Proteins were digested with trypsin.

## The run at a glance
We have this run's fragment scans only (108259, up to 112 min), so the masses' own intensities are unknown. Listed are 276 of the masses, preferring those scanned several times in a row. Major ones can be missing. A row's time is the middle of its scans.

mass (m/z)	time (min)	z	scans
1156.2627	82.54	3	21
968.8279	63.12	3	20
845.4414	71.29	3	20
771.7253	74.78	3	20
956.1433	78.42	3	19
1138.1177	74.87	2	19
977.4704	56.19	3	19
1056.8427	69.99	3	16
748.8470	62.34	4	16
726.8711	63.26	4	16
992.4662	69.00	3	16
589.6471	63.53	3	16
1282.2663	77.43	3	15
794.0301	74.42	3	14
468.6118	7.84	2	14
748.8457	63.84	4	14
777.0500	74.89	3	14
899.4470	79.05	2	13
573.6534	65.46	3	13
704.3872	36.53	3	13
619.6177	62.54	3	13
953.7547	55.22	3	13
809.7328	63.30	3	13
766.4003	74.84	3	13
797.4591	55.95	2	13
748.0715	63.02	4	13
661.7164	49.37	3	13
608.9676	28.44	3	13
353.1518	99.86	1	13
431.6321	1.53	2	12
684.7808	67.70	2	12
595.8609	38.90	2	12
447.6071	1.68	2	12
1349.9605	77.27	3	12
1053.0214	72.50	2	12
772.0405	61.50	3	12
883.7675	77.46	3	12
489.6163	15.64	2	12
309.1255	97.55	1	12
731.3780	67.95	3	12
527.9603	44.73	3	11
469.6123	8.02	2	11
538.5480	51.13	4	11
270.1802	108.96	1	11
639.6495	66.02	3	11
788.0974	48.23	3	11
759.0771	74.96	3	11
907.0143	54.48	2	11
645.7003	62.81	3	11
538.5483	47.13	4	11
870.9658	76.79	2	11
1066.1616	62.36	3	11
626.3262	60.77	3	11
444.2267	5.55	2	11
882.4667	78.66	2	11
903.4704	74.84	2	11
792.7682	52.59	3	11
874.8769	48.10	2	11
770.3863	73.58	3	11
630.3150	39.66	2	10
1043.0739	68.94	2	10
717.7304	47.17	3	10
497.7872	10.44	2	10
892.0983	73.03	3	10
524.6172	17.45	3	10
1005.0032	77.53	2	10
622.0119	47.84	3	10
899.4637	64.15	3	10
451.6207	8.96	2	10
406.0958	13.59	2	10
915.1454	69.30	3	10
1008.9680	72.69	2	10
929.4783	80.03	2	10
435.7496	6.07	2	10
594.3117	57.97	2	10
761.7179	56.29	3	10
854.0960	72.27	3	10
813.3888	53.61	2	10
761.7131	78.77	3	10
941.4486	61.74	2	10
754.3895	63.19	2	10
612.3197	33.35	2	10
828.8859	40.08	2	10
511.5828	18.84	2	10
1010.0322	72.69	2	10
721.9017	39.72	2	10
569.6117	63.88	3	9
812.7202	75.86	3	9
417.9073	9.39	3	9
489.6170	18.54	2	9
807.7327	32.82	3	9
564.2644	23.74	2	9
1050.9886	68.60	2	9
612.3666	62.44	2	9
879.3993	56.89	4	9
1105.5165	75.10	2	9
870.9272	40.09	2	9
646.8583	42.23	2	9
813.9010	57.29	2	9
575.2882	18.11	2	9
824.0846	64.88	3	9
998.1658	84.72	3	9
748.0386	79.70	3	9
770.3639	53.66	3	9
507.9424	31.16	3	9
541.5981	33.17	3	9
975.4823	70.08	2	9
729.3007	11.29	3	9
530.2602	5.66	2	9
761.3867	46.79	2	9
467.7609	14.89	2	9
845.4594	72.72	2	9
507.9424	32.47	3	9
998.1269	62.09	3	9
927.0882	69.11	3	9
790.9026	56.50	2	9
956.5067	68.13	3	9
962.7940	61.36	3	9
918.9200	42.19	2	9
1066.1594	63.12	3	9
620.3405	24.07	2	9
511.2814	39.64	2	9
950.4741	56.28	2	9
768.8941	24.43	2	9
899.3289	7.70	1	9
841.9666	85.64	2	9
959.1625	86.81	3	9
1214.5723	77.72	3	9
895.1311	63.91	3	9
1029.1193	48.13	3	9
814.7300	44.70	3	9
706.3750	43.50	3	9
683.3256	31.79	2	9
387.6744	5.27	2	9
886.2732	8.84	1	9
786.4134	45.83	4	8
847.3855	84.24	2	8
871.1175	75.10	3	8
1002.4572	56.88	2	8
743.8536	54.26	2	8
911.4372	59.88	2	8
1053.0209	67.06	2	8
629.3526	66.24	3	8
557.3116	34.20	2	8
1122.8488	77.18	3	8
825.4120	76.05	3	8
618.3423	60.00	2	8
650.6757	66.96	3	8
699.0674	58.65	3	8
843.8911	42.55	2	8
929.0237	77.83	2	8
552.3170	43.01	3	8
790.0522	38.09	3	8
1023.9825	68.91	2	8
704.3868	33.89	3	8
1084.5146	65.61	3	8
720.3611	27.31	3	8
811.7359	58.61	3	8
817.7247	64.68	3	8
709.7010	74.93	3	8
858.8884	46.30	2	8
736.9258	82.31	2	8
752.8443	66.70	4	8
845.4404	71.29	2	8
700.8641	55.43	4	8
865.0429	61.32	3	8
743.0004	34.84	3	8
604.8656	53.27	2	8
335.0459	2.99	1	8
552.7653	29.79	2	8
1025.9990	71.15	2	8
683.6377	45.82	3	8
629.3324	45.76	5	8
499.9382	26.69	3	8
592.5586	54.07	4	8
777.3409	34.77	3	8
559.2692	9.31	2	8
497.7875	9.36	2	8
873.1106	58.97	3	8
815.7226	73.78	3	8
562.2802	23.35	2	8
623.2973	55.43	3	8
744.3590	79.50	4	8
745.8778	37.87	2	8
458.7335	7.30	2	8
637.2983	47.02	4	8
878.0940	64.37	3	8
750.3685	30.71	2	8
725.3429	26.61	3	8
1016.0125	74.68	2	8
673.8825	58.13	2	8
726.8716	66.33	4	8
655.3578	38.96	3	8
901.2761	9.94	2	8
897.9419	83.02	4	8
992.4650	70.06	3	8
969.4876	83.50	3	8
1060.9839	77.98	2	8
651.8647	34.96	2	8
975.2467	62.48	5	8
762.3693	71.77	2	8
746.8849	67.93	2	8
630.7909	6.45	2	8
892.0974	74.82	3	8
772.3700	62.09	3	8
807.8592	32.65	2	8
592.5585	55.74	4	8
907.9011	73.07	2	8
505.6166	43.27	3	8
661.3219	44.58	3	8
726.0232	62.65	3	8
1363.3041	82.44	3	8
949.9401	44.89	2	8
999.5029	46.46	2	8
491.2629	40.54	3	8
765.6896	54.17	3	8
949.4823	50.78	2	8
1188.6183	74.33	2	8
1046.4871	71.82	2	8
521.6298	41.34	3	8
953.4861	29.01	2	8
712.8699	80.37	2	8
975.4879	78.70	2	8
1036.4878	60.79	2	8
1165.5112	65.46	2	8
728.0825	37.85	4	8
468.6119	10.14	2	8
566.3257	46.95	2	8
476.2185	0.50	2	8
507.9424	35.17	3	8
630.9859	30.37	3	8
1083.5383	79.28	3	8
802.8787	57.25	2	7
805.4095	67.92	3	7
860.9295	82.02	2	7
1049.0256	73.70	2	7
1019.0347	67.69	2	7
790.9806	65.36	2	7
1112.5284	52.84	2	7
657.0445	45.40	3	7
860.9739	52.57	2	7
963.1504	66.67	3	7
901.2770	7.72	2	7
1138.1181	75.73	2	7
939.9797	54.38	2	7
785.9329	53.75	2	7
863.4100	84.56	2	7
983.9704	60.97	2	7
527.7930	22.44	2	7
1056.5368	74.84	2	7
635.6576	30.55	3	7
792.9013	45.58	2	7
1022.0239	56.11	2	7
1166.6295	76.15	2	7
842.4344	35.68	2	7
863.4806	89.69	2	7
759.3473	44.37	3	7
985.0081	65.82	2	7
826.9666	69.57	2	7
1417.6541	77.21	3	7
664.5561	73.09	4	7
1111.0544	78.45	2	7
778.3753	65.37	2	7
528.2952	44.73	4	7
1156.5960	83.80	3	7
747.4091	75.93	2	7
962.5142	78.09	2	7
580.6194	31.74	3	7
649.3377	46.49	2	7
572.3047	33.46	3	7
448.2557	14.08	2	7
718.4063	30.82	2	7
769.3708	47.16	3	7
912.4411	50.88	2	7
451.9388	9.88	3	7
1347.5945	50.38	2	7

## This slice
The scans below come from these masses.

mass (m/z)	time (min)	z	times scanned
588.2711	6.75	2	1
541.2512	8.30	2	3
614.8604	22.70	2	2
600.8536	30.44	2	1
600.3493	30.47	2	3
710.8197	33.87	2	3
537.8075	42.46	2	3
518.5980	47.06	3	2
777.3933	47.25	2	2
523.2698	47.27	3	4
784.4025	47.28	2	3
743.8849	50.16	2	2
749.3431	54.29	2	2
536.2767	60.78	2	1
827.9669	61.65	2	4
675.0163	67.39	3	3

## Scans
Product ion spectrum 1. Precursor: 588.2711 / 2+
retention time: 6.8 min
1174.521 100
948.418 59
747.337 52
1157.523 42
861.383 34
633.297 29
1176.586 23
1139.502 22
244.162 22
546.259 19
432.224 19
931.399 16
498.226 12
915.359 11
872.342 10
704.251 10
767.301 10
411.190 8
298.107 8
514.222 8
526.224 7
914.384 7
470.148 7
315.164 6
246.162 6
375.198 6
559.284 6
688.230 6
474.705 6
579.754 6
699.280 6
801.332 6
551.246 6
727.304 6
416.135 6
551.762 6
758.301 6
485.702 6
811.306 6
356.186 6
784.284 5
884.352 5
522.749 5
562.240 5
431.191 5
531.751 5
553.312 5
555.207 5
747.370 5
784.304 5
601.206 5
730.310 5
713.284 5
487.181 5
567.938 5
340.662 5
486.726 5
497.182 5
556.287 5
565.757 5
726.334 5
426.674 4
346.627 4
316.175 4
What each peak is:
244.162 → y2
315.164 → b4
375.198 → y3
411.190 → b5-H2O
431.191 → y8^2+
432.224 → y4
474.705 → y9^2+
526.224 → b6-NH3
546.259 → y5
551.246 → y11-NH3^2+
579.754 → precursor-NH3^2+
633.297 → y6
727.304 → b8-NH3
730.310 → y7-NH3
747.337 → y7
784.304 → b9-NH3
801.332 → b9
861.383 → y8
914.384 → b10-H2O
915.359 → b10-NH3
931.399 → y9-NH3
948.418 → y9
Proposed sequence: GGLSNNSNGMPK
Confidence: 99%

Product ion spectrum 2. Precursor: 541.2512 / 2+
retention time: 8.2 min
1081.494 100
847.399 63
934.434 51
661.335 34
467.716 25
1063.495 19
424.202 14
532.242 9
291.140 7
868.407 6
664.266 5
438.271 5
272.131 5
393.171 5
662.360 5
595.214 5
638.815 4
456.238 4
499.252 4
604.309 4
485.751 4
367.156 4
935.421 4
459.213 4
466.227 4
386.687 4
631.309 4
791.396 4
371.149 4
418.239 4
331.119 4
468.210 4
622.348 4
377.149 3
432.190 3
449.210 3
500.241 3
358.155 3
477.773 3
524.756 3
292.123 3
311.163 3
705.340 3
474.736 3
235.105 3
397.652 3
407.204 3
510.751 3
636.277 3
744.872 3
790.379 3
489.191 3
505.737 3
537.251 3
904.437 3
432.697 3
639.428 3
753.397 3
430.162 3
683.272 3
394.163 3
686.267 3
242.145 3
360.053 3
What each peak is:
235.105 → b2
272.131 → int(DR)
292.123 → b3
331.119 → int(SGEG)
386.687 → y6-H2O^2+
418.239 → y3
424.202 → y7^2+
459.213 → y8-NH3^2+
467.716 → y8^2+
532.242 → precursor-H2O^2+
604.309 → y4
661.335 → y5
664.266 → b6
790.379 → y6
847.399 → y7
934.434 → y8
1081.494 → precursor
Proposed sequence: FSGEGWDRK
Confidence: 99%

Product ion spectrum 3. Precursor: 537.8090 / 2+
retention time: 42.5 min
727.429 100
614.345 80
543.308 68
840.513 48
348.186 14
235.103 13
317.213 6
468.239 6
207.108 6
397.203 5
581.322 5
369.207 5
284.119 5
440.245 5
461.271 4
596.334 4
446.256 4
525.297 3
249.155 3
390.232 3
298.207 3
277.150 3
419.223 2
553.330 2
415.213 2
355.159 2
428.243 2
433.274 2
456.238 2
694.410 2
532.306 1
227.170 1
What each peak is:
207.108 → a2
235.103 → b2
249.155 → int(YI-CO)
277.150 → int(YI)
284.119 → int(PEG)
298.207 → int(ILA)
317.213 → y3
348.186 → b3
355.159 → int(APEG)
390.232 → int(YIL)
397.203 → int(PEGL)
428.243 → y4-H2O
433.274 → a4
446.256 → y4
461.271 → b4
525.297 → y5-H2O
532.306 → b5
543.308 → y5
596.334 → y6-H2O
614.345 → y6
727.429 → y7
840.513 → y8
Proposed sequence: AYILAPEGLK
Confidence: 99%

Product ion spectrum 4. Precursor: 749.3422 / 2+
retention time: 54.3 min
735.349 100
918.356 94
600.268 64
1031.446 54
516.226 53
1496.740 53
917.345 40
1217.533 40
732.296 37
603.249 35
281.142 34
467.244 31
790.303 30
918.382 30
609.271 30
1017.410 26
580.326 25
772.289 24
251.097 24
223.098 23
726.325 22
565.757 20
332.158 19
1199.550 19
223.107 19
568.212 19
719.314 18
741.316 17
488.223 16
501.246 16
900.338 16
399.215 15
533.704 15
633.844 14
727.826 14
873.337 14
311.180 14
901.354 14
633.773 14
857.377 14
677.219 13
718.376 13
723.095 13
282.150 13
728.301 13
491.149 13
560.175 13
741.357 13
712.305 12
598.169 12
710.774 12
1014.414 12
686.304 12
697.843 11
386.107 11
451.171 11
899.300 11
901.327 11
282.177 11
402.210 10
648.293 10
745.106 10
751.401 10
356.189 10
What each peak is:
281.142 → y2
467.244 → y4
488.223 → a4
491.149 → int(C[Carbamidomethyl]NSE)
516.226 → b4
580.326 → y5
603.249 → b5
732.296 → b6
772.289 → b7-NH3
900.338 → b8-H2O
901.327 → b8-NH3
918.356 → b8
1014.414 → b9-NH3
1031.446 → b9
1199.550 → b11-H2O
1217.533 → b11
Proposed sequence: LQC[Carbamidomethyl]NSEGELVSYV
Confidence: 98%

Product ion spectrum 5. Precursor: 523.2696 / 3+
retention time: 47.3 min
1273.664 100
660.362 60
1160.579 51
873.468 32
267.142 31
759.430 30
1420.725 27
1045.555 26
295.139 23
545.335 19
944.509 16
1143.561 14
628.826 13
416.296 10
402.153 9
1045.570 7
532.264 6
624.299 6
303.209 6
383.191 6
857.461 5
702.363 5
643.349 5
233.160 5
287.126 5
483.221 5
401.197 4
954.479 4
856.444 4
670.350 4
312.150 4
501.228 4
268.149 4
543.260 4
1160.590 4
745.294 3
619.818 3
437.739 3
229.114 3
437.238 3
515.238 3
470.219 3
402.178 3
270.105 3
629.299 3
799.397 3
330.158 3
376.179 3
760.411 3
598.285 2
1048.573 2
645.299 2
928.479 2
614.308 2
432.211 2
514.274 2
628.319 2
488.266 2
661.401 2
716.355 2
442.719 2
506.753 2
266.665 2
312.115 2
What each peak is: none made
Proposed sequence: none found

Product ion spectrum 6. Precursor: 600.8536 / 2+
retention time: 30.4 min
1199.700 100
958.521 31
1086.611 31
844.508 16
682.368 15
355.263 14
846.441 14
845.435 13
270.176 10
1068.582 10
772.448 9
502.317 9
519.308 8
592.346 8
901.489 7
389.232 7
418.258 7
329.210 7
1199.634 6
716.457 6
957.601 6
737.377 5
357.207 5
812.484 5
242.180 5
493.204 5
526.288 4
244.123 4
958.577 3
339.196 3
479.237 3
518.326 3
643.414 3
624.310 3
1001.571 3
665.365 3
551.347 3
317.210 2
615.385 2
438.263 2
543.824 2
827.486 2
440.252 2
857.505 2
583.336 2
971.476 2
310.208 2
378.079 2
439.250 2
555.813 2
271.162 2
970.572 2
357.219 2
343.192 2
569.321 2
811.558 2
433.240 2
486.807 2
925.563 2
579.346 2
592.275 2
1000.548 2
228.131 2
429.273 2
What each peak is:
242.180 → b2
317.210 → y3
355.263 → b3
418.258 → y4
433.240 → b7-H2O^2+
518.326 → b4
519.308 → y5
682.368 → y6
845.435 → y7
846.441 → y7 M+1
958.521 → y8
1068.582 → y9-H2O
1086.611 → y9
Proposed sequence: IKIYYTTLGK selected as M+1
Confidence: 99%

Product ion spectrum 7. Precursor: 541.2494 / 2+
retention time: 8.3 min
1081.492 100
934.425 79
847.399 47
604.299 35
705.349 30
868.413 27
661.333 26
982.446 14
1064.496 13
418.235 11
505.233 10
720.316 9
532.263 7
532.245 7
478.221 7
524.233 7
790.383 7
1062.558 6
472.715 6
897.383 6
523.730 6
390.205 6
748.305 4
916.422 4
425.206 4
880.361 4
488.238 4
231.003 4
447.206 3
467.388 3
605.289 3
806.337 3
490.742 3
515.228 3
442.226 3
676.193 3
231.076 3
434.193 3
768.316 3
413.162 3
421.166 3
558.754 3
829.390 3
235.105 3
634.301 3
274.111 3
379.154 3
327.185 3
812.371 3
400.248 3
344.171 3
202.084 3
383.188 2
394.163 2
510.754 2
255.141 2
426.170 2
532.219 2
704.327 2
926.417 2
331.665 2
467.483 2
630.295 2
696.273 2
Same precursor as scan 2 and at about the same time. Shared peaks include that scan's b2, y3, y5, y7 and y8.
What each peak is:
235.105 → b2
274.111 → b3-H2O
418.235 → y3
421.166 → b4
515.228 → int(GWDR)
532.245 → precursor-H2O^2+
661.333 → y5
829.390 → y7-H2O
847.399 → y7
916.422 → y8-H2O
934.425 → y8
1081.492 → precursor
Proposed sequence: FSGEGWDRK
Confidence: 95%

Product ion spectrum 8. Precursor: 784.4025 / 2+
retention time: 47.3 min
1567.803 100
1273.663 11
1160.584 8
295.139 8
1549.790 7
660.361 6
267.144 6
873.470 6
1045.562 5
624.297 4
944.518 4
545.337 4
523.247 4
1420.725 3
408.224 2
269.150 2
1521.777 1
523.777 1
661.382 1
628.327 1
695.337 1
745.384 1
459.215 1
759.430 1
What each peak is: none made
Proposed sequence: unidentified

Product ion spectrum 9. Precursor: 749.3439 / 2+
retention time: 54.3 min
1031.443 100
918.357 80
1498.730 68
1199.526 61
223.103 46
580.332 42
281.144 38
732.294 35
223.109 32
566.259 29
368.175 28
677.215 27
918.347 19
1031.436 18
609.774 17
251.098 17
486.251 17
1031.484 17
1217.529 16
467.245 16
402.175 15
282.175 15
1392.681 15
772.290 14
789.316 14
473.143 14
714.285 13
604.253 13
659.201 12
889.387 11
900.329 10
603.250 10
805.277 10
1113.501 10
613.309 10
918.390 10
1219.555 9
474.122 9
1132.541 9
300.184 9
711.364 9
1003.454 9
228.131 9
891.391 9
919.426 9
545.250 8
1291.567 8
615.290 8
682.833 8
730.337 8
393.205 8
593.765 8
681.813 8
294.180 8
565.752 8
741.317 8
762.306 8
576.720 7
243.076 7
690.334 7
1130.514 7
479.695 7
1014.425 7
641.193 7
The same precursor as scan 4 and at about the same time. The peaks in common include that scan's b5, b6, b8, b9, b11, y2, y4 and y5.
What each peak is:
281.144 → y2
368.175 → y3
402.175 → b3
467.245 → y4
580.332 → y5
603.250 → b5
714.285 → b6-H2O
732.294 → b6
772.290 → b7-NH3
789.316 → b7
900.329 → b8-H2O
918.357 → b8
1014.425 → b9-NH3
1031.443 → b9
1113.501 → b10-NH3
1130.514 → b10
1199.526 → b11-H2O
1217.529 → b11
Proposed sequence: LQC[Carbamidomethyl]NSEGELVSYV
Confidence: 99%

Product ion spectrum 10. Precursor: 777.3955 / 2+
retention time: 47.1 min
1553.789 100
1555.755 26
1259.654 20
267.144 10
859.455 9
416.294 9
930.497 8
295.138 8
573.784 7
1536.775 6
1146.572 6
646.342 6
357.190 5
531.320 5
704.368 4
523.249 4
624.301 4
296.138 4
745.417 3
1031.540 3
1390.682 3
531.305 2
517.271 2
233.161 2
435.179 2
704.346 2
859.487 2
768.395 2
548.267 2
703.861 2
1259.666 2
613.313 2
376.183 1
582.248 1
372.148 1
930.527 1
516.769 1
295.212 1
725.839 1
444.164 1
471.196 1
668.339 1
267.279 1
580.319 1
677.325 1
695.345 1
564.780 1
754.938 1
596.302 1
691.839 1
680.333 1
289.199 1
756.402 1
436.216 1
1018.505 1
What each peak is:
267.144 → a2
295.138 → b2
376.183 → int(FID)
416.294 → y3
523.249 → b4
531.320 → y4
564.780 → y10-H2O^2+
573.784 → y10^2+
596.302 → a5
624.301 → b5
646.342 → y5
677.325 → b6-H2O
695.345 → b6
703.861 → y12^2+
704.346 → b12^2+
745.417 → y6
768.395 → precursor-H2O^2+
859.455 → y7
930.497 → y8
1031.540 → y9
1146.572 → y10
1259.654 → y11
1390.682 → b12-NH3
1553.789 → precursor
Proposed sequence: FFIDTANVDDIRK
Confidence: 99%

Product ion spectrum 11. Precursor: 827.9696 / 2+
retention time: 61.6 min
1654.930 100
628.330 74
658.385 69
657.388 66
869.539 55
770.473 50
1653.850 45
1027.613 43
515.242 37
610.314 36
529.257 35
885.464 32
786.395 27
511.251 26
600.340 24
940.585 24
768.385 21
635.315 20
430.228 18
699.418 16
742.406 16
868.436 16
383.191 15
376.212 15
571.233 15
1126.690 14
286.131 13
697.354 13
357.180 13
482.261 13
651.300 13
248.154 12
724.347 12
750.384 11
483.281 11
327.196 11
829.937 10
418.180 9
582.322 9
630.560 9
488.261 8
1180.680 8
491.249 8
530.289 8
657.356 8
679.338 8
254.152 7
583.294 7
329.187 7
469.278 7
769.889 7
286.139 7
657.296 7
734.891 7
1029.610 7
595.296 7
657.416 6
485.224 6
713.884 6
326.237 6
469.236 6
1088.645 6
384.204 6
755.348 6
What each peak is:
286.139 → b3
357.180 → b4
376.212 → y3
511.251 → b6-H2O
529.257 → b6
610.314 → b7-H2O
628.330 → b7
657.388 → y6
697.354 → b8-H2O
768.385 → b9-H2O
770.473 → y7
786.395 → b9
869.539 → y8
885.464 → b10
940.585 → y9
1027.613 → y10
1126.690 → y11
1180.680 → y12-NH3
1654.930 → precursor
Proposed sequence: LDGATAVSAVIPAIQTK
Confidence: 99%

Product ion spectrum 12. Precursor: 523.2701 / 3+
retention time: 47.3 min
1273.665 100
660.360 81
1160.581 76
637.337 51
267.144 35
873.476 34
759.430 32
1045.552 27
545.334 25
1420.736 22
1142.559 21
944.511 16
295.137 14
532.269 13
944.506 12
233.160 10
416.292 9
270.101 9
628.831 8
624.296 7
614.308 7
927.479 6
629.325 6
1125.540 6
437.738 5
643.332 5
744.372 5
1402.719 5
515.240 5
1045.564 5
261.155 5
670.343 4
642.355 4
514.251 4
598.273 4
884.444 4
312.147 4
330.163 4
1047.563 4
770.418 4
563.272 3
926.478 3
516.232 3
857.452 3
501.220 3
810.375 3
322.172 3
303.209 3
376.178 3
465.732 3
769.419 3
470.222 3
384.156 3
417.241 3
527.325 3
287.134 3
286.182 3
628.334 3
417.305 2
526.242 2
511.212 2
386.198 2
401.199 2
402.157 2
What each peak is: none made
Proposed sequence: no confident match

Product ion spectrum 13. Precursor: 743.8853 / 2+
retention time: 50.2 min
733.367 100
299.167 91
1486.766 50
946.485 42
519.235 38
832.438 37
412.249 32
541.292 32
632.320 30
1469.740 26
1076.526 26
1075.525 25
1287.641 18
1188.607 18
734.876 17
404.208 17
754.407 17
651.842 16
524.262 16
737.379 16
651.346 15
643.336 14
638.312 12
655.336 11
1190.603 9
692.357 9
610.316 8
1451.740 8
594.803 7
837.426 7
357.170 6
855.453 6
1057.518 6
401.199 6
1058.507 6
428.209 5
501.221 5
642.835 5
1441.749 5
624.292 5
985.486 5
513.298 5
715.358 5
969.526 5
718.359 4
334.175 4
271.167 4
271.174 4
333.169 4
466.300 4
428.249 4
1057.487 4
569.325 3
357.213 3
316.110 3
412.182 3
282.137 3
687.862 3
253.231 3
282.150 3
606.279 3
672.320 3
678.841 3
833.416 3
What each peak is:
271.174 → a3
282.150 → b3-NH3
299.167 → b3
316.110 → int(DAE)
333.169 → y3
401.199 → int(TLDA)
404.208 → y4
412.249 → b4
428.249 → int(NVTL)
501.221 → y5-H2O
513.298 → a5
519.235 → y5
524.262 → b5-NH3
541.292 → b5
594.803 → y11^2+
632.320 → y6
638.312 → b6-NH3
642.835 → y12-NH3^2+
651.346 → y12^2+
651.842 → y12^2+ M+1
655.336 → b6
715.358 → y7-H2O
733.367 → y7
734.876 → precursor-H2O^2+
737.379 → b7-NH3
754.407 → b7
832.438 → y8
837.426 → b8-H2O
855.453 → b8
946.485 → y9
1057.518 → y10-H2O
1058.507 → y10-NH3
1075.525 → y10
1076.526 → y10 M+1
1188.607 → y11
1486.766 → precursor
Proposed sequence: NALLENVTLDAEGK
Confidence: 99%

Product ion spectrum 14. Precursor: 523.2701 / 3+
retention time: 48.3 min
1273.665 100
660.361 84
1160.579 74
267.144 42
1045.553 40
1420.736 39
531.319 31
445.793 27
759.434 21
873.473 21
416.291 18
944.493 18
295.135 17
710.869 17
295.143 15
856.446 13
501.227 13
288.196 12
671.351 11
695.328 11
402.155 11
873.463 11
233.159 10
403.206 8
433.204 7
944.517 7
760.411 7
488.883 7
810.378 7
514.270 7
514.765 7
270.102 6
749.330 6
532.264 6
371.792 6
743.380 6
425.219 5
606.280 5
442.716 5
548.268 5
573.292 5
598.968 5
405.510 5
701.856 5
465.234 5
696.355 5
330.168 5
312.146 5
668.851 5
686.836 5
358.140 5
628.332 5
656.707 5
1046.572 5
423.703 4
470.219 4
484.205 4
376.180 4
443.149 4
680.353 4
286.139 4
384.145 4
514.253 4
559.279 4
What each peak is: none made
Proposed sequence: no confident match

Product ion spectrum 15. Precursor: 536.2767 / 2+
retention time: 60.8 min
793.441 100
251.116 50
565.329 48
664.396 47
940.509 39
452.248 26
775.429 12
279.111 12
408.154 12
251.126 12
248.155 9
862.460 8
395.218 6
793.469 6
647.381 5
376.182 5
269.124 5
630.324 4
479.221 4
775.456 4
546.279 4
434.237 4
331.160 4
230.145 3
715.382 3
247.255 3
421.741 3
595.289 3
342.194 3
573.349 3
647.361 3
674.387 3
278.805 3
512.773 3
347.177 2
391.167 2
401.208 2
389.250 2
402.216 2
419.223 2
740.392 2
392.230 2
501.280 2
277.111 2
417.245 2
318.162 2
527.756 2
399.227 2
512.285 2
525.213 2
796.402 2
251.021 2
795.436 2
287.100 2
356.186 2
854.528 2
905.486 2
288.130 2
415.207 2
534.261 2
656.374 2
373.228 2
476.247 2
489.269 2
What each peak is:
230.145 → y2-H2O
248.155 → y2
251.126 → a2
279.111 → b2
376.182 → int(FEV)
395.218 → y3
408.154 → b3
417.245 → int(VLGF)
419.223 → int(LGFT)
434.237 → y4-H2O
452.248 → y4
489.269 → int(FEVL)
527.756 → precursor-NH3^2+
565.329 → y5
647.381 → y6-NH3
664.396 → y6
775.429 → y7-H2O
793.441 → y7
940.509 → y8
Proposed sequence: MFEVLGFTK
Confidence: 99%

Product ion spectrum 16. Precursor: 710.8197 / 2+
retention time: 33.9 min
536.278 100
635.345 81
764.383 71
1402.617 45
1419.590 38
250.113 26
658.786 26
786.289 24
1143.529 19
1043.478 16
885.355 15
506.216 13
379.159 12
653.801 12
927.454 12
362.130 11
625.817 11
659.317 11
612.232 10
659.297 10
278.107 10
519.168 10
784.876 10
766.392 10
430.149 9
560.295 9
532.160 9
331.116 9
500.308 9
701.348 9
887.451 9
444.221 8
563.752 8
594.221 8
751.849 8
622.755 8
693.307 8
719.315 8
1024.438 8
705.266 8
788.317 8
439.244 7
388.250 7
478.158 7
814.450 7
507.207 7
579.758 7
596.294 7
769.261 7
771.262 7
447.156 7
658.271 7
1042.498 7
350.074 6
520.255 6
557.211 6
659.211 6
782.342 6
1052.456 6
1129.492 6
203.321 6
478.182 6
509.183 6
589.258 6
What each peak is:
250.113 → a2
278.107 → b2
362.130 → b3-NH3
379.159 → b3
507.207 → int(DYEV)
509.183 → int(TDYE)
536.278 → y4
563.752 → y9-NH3^2+
635.345 → y5
653.801 → y10^2+
764.383 → y6
769.261 → b6-NH3
786.289 → b6
885.355 → b7
927.454 → y7
1042.498 → y8
1143.529 → y9
Proposed sequence: NYTDYEVPYTR
Confidence: 99%

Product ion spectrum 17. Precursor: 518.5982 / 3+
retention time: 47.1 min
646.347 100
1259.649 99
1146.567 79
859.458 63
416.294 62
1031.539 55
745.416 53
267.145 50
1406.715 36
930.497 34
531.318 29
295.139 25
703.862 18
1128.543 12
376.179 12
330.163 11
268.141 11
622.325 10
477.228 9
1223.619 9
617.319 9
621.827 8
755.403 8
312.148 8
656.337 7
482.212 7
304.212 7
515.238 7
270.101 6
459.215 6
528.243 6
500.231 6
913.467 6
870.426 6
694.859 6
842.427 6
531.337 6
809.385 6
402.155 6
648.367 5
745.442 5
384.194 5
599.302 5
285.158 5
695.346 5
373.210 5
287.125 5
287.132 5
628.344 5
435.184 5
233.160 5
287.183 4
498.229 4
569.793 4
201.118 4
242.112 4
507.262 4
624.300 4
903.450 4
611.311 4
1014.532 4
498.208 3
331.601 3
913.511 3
The same neutral mass as scan 10, at another charge and at about the same time. The peaks in common include that scan's y5, y6, y7, y8, y9, y10, y11 and y12^2+.
What each peak is:
267.145 → a2
287.132 → int(TAN)
295.139 → b2
330.163 → int(IDT)
373.210 → y6^2+
416.294 → y3
477.228 → int(FIDT)
507.262 → y9-H2O^2+
531.318 → y4
624.300 → b5
628.344 → y5-H2O
646.347 → y5
694.859 → y12-H2O^2+
703.862 → y12^2+
745.416 → y6
809.385 → b7
842.427 → y7-NH3
859.458 → y7
913.467 → y8-NH3
930.497 → y8
1031.539 → y9
1128.543 → y10-H2O
1146.567 → y10
1259.649 → y11
1406.715 → y12
Proposed sequence: FFIDTANVDDIRK
Confidence: 99%

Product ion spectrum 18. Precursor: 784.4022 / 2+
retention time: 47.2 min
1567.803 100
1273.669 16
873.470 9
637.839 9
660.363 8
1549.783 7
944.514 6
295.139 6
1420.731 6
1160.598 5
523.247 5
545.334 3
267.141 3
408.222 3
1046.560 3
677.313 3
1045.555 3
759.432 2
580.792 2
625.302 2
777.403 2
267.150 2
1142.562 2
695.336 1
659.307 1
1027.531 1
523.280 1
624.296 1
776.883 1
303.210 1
What each peak is: none made
Proposed sequence: no reliable match

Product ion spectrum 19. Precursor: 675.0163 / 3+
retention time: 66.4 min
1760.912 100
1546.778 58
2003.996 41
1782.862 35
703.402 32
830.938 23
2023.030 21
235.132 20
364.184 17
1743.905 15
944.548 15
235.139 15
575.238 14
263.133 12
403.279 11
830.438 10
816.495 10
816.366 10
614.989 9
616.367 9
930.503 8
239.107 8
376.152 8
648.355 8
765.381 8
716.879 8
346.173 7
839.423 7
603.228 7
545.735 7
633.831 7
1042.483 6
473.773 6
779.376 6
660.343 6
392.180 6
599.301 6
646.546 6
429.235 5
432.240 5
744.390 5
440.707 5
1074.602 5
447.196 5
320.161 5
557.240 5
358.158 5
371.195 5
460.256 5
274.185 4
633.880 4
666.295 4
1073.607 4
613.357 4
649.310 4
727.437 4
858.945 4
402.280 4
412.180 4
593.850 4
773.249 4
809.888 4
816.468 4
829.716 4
What each peak is:
274.185 → y2
346.173 → b3-H2O
358.158 → int(DLE)
364.184 → b3
402.280 → y3
593.850 → y10^2+
616.367 → y5
703.402 → y6
716.879 → y12^2+
765.381 → y13-NH3^2+
816.495 → y7
830.438 → y14^2+
930.503 → y16^2+
944.548 → y8
1073.607 → y9
1074.602 → y9 M+1
1546.778 → y13
1743.905 → y15-NH3
1760.912 → y15
2023.030 → precursor
Proposed sequence: YVTLNMDLEQLSDVKVR
Confidence: 99%

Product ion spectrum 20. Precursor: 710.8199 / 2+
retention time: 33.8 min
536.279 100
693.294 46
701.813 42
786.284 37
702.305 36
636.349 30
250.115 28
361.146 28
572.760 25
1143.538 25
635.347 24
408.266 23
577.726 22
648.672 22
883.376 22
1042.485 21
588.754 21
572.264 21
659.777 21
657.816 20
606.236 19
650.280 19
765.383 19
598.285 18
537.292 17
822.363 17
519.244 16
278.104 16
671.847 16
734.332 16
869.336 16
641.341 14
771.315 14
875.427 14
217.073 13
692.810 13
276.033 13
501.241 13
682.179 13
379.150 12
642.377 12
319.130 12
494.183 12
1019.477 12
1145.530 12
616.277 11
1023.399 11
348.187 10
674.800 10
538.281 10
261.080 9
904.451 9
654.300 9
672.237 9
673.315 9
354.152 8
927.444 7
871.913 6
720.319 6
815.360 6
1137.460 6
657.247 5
The same precursor as scan 16 and at about the same time. Shared peaks include scan 16's b6, y4, y5, y7, y8 and y9.
What each peak is:
250.115 → a2
361.146 → b3-H2O
494.183 → b4
519.244 → y4-NH3
536.279 → y4
572.264 → y9^2+
572.760 → y9^2+ M+1
635.347 → y5
657.247 → b5
701.813 → precursor-H2O^2+
702.305 → precursor-NH3^2+
786.284 → b6
927.444 → y7
1042.485 → y8
1143.538 → y9
Proposed sequence: NYTDYEVPYTR
Confidence: 99%

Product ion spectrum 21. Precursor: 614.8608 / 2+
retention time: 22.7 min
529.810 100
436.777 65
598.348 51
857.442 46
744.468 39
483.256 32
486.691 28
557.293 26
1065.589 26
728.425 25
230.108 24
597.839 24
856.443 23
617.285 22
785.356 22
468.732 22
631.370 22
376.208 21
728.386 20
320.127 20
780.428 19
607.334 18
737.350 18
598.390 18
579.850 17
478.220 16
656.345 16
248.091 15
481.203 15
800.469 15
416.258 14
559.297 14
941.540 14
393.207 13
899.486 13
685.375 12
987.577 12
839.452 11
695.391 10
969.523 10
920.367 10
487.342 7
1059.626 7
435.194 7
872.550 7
What each peak is:
436.777 → y8^2+
529.810 → y10^2+
598.348 → b6
631.370 → y6
685.375 → b7
744.468 → y7
856.443 → b9
872.550 → y8
969.523 → b10
987.577 → y9
1065.589 → b11-NH3
Proposed sequence: AVADKISGNIIK
Confidence: 95%

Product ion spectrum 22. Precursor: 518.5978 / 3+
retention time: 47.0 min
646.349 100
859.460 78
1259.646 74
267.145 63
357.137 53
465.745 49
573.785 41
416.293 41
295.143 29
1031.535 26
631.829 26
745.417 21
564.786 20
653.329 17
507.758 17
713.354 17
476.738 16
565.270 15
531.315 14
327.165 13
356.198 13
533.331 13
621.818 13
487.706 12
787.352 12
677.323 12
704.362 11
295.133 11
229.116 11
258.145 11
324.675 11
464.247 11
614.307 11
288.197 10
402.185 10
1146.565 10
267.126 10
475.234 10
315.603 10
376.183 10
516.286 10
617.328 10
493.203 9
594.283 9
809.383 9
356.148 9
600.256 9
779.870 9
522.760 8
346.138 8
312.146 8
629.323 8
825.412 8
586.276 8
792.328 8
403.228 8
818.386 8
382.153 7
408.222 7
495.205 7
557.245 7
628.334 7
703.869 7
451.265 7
The same precursor as scan 17 and at about the same time. Recurring here: that scan's y4, y5, y6, y7, y9, y10, y11 and y12^2+.
What each peak is:
229.116 → int(ID)
267.145 → a2
295.143 → b2
376.183 → int(FID)
408.222 → b3
416.293 → y3
465.745 → y8^2+
507.758 → y9-NH3^2+
516.286 → y9^2+
531.315 → y4
564.786 → y10-H2O^2+
565.270 → y10-NH3^2+
573.785 → y10^2+
621.818 → y11-NH3^2+
628.334 → y5-H2O
629.323 → y5-NH3
646.349 → y5
677.323 → b6-H2O
703.869 → y12^2+
704.362 → b12^2+
745.417 → y6
809.383 → b7
859.460 → y7
1031.535 → y9
1146.565 → y10
1259.646 → y11
Proposed sequence: FFIDTANVDDIRK
Confidence: 99%

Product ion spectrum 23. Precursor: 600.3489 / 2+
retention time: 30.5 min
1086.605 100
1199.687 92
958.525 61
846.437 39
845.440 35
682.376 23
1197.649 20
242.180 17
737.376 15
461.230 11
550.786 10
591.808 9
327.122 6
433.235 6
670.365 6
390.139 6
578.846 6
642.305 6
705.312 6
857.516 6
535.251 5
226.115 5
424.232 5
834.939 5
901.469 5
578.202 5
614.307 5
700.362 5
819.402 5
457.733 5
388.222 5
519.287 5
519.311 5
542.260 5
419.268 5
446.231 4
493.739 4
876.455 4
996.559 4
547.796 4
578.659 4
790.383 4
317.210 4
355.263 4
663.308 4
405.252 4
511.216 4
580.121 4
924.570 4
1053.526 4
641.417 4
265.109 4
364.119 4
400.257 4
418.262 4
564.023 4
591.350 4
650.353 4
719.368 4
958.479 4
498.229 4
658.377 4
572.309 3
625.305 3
What each peak is:
400.257 → y4-H2O
418.262 → y4
519.311 → y5
591.350 → precursor-H2O^2+
682.376 → y6
845.440 → y7
958.525 → y8
996.559 → b8
1086.605 → y9
Proposed sequence: IKIYYTTLGK
Confidence: 99%

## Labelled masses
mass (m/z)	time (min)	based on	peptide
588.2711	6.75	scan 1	GGLSNNSNGMPK
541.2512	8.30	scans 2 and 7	FSGEGWDRK
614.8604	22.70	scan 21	AVADKISGNIIK
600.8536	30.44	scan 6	IKIYYTTLGK selected as M+1
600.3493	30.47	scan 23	IKIYYTTLGK
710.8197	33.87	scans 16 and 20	NYTDYEVPYTR
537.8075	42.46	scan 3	AYILAPEGLK
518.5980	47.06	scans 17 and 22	FFIDTANVDDIRK
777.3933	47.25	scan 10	FFIDTANVDDIRK
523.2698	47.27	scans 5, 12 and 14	unlabelled
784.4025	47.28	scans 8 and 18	unlabelled
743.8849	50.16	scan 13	NALLENVTLDAEGK
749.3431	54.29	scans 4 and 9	LQC[Carbamidomethyl]NSEGELVSYV
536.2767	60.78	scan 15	MFEVLGFTK
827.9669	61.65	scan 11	LDGATAVSAVIPAIQTK
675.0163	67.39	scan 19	YVTLNMDLEQLSDVKVR